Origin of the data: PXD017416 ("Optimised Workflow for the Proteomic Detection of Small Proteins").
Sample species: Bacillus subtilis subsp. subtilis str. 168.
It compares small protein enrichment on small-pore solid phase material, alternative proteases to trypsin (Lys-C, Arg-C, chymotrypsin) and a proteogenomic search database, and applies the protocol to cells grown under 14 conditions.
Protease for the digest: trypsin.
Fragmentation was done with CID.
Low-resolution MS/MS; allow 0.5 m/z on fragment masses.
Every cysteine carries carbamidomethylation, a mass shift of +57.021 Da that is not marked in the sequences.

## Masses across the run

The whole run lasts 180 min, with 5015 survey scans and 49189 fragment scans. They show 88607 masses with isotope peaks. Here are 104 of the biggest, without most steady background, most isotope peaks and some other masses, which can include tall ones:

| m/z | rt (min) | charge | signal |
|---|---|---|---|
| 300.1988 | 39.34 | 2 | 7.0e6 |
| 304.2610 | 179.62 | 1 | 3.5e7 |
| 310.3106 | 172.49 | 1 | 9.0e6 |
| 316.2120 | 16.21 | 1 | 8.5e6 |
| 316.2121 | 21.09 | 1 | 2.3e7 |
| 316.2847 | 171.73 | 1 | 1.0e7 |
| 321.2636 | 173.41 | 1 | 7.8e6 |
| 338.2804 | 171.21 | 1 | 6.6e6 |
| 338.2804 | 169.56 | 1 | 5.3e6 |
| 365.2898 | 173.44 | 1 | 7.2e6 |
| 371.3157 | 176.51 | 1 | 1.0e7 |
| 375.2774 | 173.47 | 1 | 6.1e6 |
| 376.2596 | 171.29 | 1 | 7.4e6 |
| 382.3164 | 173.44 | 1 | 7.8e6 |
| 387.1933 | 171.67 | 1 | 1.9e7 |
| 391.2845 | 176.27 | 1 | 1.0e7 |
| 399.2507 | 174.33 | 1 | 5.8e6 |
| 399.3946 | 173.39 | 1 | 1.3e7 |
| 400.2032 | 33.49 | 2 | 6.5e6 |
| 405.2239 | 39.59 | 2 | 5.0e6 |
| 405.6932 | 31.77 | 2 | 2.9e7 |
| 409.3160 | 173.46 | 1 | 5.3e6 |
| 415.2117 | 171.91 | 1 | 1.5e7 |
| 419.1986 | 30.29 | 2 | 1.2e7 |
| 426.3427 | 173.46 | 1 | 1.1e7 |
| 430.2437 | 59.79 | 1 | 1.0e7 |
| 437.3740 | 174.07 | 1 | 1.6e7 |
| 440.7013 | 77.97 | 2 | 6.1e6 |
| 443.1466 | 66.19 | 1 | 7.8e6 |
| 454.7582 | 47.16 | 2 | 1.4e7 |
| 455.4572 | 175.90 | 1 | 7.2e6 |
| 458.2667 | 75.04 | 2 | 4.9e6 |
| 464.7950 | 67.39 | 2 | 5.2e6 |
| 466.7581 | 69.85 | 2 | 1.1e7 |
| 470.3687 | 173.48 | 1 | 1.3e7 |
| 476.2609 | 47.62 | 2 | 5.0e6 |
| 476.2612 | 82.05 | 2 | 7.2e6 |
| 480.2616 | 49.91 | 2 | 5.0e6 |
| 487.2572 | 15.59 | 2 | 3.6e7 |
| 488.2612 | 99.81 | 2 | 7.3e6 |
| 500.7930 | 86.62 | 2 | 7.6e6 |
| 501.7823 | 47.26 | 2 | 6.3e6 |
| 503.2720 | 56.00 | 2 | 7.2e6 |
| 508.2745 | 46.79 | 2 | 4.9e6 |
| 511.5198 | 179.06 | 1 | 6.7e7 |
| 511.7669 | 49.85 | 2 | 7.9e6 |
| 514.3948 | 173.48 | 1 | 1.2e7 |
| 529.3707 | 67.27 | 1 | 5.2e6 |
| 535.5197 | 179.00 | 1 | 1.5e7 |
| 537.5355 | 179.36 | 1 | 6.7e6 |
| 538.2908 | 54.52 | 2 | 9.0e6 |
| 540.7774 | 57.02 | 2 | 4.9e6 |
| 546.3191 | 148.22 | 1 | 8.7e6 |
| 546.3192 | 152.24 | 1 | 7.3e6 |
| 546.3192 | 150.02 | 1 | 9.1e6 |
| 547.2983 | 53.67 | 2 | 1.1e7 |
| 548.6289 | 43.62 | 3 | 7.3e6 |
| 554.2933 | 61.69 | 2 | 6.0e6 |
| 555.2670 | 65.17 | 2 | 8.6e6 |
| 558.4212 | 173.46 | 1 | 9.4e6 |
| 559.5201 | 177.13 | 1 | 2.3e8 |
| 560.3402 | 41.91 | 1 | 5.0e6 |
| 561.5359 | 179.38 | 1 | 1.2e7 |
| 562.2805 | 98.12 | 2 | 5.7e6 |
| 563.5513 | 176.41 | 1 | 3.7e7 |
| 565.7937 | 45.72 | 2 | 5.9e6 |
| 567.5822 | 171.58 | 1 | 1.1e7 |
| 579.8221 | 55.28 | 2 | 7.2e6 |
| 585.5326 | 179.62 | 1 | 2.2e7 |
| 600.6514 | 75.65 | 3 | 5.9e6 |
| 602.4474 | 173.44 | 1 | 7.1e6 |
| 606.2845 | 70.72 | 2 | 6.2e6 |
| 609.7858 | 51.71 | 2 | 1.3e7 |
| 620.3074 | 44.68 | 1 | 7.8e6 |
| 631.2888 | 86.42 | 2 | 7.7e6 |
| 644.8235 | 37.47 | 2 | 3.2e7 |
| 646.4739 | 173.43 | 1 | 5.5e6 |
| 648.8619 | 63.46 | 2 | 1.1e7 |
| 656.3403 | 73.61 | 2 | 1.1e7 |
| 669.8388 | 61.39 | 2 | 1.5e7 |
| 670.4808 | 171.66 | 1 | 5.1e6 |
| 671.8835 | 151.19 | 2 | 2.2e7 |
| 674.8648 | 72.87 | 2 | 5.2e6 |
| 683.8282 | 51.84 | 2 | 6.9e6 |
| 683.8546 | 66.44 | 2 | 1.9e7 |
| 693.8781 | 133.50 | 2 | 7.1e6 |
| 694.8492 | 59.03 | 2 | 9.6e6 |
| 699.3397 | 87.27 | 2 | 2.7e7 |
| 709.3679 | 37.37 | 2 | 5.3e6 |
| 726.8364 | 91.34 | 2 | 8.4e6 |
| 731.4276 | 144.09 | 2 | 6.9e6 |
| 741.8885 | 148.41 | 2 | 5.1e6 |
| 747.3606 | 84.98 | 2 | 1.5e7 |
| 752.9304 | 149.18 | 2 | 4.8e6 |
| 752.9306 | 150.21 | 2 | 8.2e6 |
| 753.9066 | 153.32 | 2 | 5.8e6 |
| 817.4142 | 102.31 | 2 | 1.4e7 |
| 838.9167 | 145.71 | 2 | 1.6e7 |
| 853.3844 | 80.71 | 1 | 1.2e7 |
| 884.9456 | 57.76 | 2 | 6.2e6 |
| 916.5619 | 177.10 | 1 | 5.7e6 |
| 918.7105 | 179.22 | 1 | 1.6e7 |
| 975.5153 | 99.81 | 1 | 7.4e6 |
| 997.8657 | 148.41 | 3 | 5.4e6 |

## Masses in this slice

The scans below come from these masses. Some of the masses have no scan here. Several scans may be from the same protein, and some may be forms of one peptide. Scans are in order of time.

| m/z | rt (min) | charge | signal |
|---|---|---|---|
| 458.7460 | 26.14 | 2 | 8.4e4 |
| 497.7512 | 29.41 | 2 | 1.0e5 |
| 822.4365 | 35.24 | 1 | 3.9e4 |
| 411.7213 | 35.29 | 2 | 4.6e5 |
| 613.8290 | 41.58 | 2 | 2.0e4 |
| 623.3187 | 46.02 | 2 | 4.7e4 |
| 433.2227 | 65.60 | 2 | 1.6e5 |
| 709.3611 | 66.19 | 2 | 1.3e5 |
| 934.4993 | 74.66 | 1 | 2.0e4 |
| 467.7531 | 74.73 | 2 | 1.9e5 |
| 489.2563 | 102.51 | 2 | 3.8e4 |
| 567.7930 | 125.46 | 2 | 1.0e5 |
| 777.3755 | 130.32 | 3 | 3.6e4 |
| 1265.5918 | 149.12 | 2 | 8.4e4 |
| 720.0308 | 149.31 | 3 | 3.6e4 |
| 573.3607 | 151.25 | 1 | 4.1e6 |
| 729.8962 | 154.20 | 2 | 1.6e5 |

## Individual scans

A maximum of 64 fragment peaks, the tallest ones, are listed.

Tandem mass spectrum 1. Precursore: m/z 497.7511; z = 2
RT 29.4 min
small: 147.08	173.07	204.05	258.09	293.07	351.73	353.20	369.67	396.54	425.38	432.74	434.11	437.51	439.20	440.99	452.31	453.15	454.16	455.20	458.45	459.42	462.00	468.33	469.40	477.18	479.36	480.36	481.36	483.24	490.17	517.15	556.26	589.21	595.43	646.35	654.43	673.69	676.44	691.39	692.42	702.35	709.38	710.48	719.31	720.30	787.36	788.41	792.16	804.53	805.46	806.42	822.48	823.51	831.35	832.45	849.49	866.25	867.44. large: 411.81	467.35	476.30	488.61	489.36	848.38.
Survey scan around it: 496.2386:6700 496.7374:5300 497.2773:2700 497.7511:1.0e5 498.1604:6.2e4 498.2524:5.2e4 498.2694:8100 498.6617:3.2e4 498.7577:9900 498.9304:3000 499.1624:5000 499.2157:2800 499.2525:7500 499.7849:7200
Peptide: [+43.0058]-ELNRYEK
Assignment confidence: 0.90
Other candidates: none
Source protein: Lon protease 1 (lon1, P37945)
Peak annotations: 147.08 -> y1; 439.20 -> y3; 595.43 -> y4; 709.38 -> y5; 822.48 -> y6; 411.81 -> y6^2; 173.07 -> b1; 556.26 -> b4; 719.31 -> b5; 848.38 -> b6; 692.42 -> y5-17; 804.53 -> y6-18; 805.46 -> y6-17; 702.35 -> b5-17; 831.35 -> b6-17; 488.61 -> precursor-18^2; 710.48 -> y5+i; 720.30 -> b5+i; 806.42 -> y6-17+i; 823.51 -> y6+i; 849.49 -> b6+i

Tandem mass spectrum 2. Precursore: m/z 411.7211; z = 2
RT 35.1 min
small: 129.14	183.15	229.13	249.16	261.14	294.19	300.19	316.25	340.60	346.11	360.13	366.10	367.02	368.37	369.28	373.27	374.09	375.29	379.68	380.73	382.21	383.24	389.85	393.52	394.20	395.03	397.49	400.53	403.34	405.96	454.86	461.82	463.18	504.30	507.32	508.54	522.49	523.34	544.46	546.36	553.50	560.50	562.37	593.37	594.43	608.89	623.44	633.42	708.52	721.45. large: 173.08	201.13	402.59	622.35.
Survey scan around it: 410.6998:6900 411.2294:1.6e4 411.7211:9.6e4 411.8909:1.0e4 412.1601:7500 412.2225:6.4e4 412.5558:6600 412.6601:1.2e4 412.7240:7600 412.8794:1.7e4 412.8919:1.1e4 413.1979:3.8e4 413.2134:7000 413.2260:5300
Peptide: TVDFVNK
Assignment confidence: 0.99
Other candidates: none
Source protein: Glucose-6-phosphate isomerase (pgi, P80860)
Peak annotations: 507.32 -> y4; 622.35 -> y5; 201.13 -> b2; 316.25 -> b3; 183.15 -> b2-18; 173.08 -> a2; 402.59 -> precursor-18^2; 623.44 -> y5+i

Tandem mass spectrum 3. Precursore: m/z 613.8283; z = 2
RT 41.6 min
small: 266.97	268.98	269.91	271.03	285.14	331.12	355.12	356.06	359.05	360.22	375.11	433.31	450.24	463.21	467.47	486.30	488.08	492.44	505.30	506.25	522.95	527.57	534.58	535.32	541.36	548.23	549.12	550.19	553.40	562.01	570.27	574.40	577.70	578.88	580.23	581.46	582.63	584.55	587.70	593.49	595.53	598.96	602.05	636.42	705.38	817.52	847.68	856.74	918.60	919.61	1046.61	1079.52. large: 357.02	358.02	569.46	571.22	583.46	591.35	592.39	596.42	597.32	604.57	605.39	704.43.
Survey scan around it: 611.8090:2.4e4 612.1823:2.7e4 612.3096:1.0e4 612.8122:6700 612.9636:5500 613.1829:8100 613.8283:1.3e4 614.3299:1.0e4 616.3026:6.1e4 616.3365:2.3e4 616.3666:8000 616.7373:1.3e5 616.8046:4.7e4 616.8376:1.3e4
Peptide: [+43.0058]-HQTLLGATGTGK
Assignment confidence: 0.90
Other candidates: none
Source protein: UvrABC system protein B (uvrB, P37954)
Peak annotations: 463.21 -> y5; 591.35 -> y7; 704.43 -> y8; 817.52 -> y9; 918.60 -> y10; 1046.61 -> y11; 636.42 -> b5; 574.40 -> y7-17; 505.30 -> b4-18; 604.57 -> precursor-18^2; 705.38 -> y8+i; 919.61 -> y10+i

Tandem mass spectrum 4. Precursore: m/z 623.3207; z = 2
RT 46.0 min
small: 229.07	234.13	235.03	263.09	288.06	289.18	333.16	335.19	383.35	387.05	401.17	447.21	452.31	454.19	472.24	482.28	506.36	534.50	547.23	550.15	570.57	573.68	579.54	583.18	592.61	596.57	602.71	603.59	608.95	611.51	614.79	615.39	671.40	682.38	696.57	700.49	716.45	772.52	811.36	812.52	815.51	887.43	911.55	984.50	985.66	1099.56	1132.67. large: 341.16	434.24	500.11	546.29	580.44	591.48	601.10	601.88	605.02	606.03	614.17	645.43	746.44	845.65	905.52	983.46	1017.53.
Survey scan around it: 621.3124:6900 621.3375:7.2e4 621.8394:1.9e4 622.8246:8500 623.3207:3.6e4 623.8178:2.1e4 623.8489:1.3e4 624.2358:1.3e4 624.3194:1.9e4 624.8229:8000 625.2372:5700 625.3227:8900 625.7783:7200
Peptide: IDGDVTVVNGEK
Assignment confidence: 0.99
Other candidates: none
Source protein: Anti-sigma-W factor RsiW (rsiW, Q45588)
Peak annotations: 333.16 -> y3; 447.21 -> y4; 546.29 -> y5; 645.43 -> y6; 746.44 -> y7; 1017.53 -> y10; 1132.67 -> y11; 229.07 -> b2; 401.17 -> b4; 500.11 -> b5; 601.10 -> b6; 700.49 -> b7; 1099.56 -> b11; 482.28 -> b5-18; 682.38 -> b7-18; 472.24 -> a5; 614.17 -> precursor-18^2; 547.23 -> y5+i

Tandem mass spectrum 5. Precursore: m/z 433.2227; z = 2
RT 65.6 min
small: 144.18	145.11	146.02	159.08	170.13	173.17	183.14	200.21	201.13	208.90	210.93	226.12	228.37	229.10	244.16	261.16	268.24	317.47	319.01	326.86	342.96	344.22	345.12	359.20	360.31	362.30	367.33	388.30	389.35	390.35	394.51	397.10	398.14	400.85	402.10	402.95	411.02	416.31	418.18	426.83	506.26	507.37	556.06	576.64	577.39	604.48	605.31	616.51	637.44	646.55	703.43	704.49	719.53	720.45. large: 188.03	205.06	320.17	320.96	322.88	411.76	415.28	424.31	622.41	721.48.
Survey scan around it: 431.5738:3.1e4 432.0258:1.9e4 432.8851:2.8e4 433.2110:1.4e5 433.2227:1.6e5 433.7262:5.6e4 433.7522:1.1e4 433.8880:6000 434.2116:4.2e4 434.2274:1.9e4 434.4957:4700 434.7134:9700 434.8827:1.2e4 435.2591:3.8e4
Peptide: [+43.0058]-TVDFVNK
Assignment confidence: 0.90
Other candidates: none
Source protein: Glucose-6-phosphate isomerase (pgi, P80860)
Peak annotations: 261.16 -> y2; 360.31 -> y3; 622.41 -> y5; 721.48 -> y6; 145.11 -> b1; 506.26 -> b4; 719.53 -> b6; 226.12 -> b2-18; 424.31 -> precursor-18^2; 720.45 -> b6+i

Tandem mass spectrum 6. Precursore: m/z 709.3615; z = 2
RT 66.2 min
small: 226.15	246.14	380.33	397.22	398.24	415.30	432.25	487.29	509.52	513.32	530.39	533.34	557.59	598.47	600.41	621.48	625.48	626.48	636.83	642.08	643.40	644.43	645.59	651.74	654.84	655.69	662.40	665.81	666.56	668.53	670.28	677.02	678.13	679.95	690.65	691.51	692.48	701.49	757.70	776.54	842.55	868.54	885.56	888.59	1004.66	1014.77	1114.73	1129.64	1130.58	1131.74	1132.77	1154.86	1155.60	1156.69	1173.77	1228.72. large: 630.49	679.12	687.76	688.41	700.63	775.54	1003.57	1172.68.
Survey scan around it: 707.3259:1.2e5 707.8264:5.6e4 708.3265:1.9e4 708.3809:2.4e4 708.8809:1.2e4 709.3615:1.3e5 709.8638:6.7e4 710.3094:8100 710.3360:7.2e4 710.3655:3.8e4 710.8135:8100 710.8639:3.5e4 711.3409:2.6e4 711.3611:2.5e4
Peptide: [+43.0058]-DKQDILETADVK
Assignment confidence: 0.80
Other candidates: DK[+43.0058]QDILETADVK - 0.05
The fragments leave the site open.
Source protein: Lon protease 1 (lon1, P37945)
Peak annotations, assuming the first: 246.14 -> y2; 432.25 -> y4; 533.34 -> y5; 662.40 -> y6; 775.54 -> y7; 888.59 -> y8; 1003.57 -> y9; 1131.74 -> y10; 630.49 -> y11^2; 530.39 -> b4; 643.40 -> b5; 885.56 -> b7; 1172.68 -> b10; 1114.73 -> y10-17; 397.22 -> b3-18; 398.24 -> b3-17; 513.32 -> b4-17; 625.48 -> b5-18; 626.48 -> b5-17; 868.54 -> b7-17; 1155.60 -> b10-17; 700.63 -> precursor-18^2; 776.54 -> y7+i; 1004.66 -> y9+i; 1132.77 -> y10+i; 1156.69 -> b10-17+i; 1173.77 -> b10+i

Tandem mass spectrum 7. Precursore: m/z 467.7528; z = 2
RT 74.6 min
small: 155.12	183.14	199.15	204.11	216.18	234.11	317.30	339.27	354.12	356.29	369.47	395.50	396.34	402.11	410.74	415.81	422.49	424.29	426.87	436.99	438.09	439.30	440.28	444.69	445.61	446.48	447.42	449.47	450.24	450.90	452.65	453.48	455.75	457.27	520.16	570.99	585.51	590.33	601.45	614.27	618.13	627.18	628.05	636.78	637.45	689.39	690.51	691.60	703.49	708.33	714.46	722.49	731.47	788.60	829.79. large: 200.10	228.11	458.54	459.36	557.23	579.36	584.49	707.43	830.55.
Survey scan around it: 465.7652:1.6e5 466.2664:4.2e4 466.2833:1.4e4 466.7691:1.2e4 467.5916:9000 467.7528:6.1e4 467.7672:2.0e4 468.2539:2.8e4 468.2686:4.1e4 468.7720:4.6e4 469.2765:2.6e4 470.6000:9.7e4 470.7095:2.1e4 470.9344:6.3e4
Peptide: NLQDFIGK
Assignment confidence: 0.99
Other candidates: none
Source protein: Lon protease 1 (lon1, P37945)
Peak annotations: 204.11 -> y2; 317.30 -> y3; 579.36 -> y5; 707.43 -> y6; 410.74 -> y7^2; 228.11 -> b2; 356.29 -> b3; 731.47 -> b6; 689.39 -> y6-18; 339.27 -> b3-17; 714.46 -> b6-17; 200.10 -> a2; 458.54 -> precursor-18^2; 708.33 -> y6+i

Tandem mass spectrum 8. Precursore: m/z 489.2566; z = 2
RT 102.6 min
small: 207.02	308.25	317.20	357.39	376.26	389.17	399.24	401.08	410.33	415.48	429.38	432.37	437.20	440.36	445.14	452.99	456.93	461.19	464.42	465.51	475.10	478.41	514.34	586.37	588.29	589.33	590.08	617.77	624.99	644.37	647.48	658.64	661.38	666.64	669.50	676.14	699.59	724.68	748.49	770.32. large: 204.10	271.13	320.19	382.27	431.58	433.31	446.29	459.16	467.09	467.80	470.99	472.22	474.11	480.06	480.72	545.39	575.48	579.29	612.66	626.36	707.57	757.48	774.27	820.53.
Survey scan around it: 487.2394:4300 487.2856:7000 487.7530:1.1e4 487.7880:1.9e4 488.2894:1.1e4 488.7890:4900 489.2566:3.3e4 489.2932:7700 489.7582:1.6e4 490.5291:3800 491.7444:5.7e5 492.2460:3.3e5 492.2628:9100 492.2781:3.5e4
Against scan 7, this peptide measures about 43.01 Da heavier. The peaks in common include that scan's y2, y3, y5 and y6. Moved by the same mass: that scan's b2 to 271.13, b3 to 399.24, b6 to 774.27.
Peptide: [+43.0058]-NLQDFIGK
Assignment confidence: 0.80
Other candidates: none
Source protein: Lon protease 1 (lon1, P37945), if the peptide is right
Peak annotations: 204.10 -> y2; 317.20 -> y3; 464.42 -> y4; 579.29 -> y5; 707.57 -> y6; 820.53 -> y7; 271.13 -> b2; 399.24 -> b3; 514.34 -> b4; 661.38 -> b5; 774.27 -> b6; 382.27 -> b3-17; 644.37 -> b5-17; 480.06 -> precursor-18^2

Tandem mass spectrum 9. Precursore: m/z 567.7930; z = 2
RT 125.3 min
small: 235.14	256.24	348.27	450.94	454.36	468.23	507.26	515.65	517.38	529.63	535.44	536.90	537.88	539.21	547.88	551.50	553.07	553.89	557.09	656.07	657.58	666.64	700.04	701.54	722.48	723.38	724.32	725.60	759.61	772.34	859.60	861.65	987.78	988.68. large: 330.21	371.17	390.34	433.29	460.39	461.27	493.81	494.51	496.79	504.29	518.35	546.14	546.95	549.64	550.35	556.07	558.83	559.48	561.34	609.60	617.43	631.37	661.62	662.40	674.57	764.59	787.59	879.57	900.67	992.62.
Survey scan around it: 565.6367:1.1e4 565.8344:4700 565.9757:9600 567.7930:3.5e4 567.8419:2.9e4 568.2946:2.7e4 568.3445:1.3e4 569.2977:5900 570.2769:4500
Peptide: [+43.0058]-VIDFINNEK
Assignment confidence: 0.90
Other candidates: none
Source protein: Lon protease 1 (lon1, P37945)
Peak annotations: 390.34 -> y3; 504.29 -> y4; 617.43 -> y5; 764.59 -> y6; 879.57 -> y7; 992.62 -> y8; 256.24 -> b2; 371.17 -> b3; 518.35 -> b4; 631.37 -> b5; 859.60 -> b7; 988.68 -> b8; 861.65 -> y7-18; 558.83 -> precursor-18^2

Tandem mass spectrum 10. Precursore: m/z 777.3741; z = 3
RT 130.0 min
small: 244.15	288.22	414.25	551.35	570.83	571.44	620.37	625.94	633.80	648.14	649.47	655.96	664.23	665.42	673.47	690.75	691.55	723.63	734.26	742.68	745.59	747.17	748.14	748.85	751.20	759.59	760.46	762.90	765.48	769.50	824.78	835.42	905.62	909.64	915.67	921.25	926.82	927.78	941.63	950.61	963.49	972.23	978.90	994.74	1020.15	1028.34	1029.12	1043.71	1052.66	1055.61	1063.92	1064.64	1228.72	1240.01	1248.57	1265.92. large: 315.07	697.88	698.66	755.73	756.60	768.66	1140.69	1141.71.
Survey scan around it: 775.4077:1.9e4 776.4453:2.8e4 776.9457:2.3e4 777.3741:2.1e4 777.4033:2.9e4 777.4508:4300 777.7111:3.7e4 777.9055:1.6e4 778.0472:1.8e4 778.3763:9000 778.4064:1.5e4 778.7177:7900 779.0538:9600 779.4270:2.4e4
Peptide: HELTIEEADNDLDGLNYLAGK
Assignment confidence: 0.90
Other candidates: none
Source protein: Glucose-6-phosphate isomerase (pgi, P80860)
Peak annotations: 551.35 -> y5; 665.42 -> y6; 835.42 -> y8; 950.61 -> y9; 723.63 -> b6; 972.23 -> b17^2; 905.62 -> b8-18

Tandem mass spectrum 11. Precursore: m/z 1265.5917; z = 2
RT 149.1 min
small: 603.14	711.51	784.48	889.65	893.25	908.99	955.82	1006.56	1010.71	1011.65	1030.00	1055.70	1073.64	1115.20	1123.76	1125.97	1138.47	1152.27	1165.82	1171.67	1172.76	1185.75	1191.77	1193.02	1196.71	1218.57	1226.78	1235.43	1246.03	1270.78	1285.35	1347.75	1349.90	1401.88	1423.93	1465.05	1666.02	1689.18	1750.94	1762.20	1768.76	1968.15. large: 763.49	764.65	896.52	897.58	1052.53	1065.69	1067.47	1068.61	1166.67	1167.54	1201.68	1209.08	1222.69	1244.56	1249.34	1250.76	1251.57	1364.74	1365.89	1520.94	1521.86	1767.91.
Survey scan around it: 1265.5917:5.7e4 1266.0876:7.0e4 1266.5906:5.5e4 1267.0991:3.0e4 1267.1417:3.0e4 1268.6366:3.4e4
Peptide: [+43.0058]-ACAMSGYLLGVNPFDQPGVEAYK
Assignment confidence: 0.40
Other candidates: none
Source protein: Glucose-6-phosphate isomerase (pgi, P80860), if the peptide is right
Peak annotations: 763.49 -> y7; 1006.56 -> y9; 1250.76 -> y11; 1364.74 -> y12; 1520.94 -> y14; 955.82 -> y17^2; 784.48 -> b7; 1010.71 -> b9; 1067.47 -> b10; 1166.67 -> b11; 1767.91 -> b16; 1347.75 -> y12-17; 603.14 -> b6-18; 1750.94 -> b16-17; 1349.90 -> a13; 764.65 -> y7+i; 1068.61 -> b10+i; 1167.54 -> b11+i; 1521.86 -> y14+i; 1768.76 -> b16+i

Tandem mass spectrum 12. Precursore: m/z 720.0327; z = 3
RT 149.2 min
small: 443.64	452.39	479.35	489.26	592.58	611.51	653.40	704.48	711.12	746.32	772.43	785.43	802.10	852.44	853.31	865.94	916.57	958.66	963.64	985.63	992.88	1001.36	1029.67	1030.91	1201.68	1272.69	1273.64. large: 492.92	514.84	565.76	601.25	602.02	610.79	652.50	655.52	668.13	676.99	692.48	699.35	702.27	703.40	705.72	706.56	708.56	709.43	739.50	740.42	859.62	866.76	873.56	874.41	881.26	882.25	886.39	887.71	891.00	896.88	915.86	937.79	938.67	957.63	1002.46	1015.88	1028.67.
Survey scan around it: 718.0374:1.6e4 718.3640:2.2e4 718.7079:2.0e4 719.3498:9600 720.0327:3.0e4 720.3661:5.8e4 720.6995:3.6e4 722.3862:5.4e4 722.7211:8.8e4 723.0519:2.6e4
Peptide: [+43.0058]-LGDVMRESAQAAFSYVRSK
Assignment confidence: 0.85
Other candidates: none
Source protein: Lon protease 1 (lon1, P37945)
Peak annotations: 489.26 -> y4; 652.50 -> y5; 739.50 -> y6; 886.39 -> y7; 957.63 -> y8; 479.35 -> y8^2; 1028.67 -> y9; 514.84 -> y9^2; 865.94 -> y15^2; 915.86 -> y16^2; 1002.46 -> b9; 565.76 -> b10^2; 1201.68 -> b11; 601.25 -> b11^2; 1272.69 -> b12; 492.92 -> b9-18^2; 653.40 -> y5+i; 740.42 -> y6+i; 958.66 -> y8+i; 1029.67 -> y9+i; 1273.64 -> b12+i

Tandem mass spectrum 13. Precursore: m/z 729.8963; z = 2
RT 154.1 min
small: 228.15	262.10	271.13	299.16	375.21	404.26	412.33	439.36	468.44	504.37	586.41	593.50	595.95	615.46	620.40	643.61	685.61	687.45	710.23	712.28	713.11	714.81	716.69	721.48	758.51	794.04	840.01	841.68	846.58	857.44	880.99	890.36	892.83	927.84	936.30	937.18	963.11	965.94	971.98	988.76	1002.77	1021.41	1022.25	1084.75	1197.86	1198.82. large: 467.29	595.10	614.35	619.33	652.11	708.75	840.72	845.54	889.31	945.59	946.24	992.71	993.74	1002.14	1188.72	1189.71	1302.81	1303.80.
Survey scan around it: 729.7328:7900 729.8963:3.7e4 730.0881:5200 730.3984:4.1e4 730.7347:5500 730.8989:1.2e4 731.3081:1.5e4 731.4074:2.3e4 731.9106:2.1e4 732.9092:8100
Peptide: [+43.0058]-LNPVFLLDEIDK
Assignment confidence: 0.85
Other candidates: none
Source protein: Lon protease 1 (lon1, P37945)
Peak annotations: 262.10 -> y2; 375.21 -> y3; 504.37 -> y4; 619.33 -> y5; 845.54 -> y7; 992.71 -> y8; 1188.72 -> y10; 595.10 -> y10^2; 1302.81 -> y11; 652.11 -> y11^2; 271.13 -> b2; 467.29 -> b4; 614.35 -> b5; 1084.75 -> b9; 1197.86 -> b10; 439.36 -> a4; 586.41 -> a5; 468.44 -> b4+i; 615.46 -> b5+i; 620.40 -> y5+i; 846.58 -> y7+i; 993.74 -> y8+i; 1189.71 -> y10+i; 1198.82 -> b10+i

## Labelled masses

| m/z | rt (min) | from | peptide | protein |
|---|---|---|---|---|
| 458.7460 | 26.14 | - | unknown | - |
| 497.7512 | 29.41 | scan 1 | [+43.0058]-ELNRYEK | lon1 |
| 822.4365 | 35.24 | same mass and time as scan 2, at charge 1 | TVDFVNK | pgi |
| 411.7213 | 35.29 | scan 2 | TVDFVNK | pgi |
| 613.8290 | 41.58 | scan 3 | [+43.0058]-HQTLLGATGTGK | uvrB |
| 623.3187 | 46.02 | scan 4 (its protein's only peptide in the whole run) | IDGDVTVVNGEK | rsiW (rests on one peptide) |
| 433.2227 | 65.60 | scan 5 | [+43.0058]-TVDFVNK | pgi |
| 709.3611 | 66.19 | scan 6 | [+43.0058]-DKQDILETADVK (site uncertain) | lon1 |
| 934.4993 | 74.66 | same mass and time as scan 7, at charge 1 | NLQDFIGK | lon1 |
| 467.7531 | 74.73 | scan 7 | NLQDFIGK | lon1 |
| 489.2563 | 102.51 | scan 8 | [+43.0058]-NLQDFIGK (uncertain) | lon1, if the peptide is right |
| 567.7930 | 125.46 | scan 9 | [+43.0058]-VIDFINNEK | lon1 |
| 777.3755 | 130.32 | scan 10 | HELTIEEADNDLDGLNYLAGK | pgi |
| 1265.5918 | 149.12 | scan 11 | [+43.0058]-ACAMSGYLLGVNPFDQPGVEAYK (only a guess) | pgi, if the peptide is right |
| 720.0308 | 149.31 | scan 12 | [+43.0058]-LGDVMRESAQAAFSYVRSK | lon1 |
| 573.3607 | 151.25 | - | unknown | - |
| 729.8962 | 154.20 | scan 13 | [+43.0058]-LNPVFLLDEIDK | lon1 |

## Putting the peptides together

- Scans 1, 6, 7, 9, 12 and 13: 6 peptides of Lon protease 1 (lon1, P37945). These scans cover residues 177-188, 194-202, 272-278, 414-425, 572-579 and 628-646 of its 774 residues. Scan 8 may belong here too.
- Scans 2, 5 and 10: 2 peptides of Glucose-6-phosphate isomerase (pgi, P80860). These scans cover residues 336-363 of its 450 residues. Scan 11 may belong here too.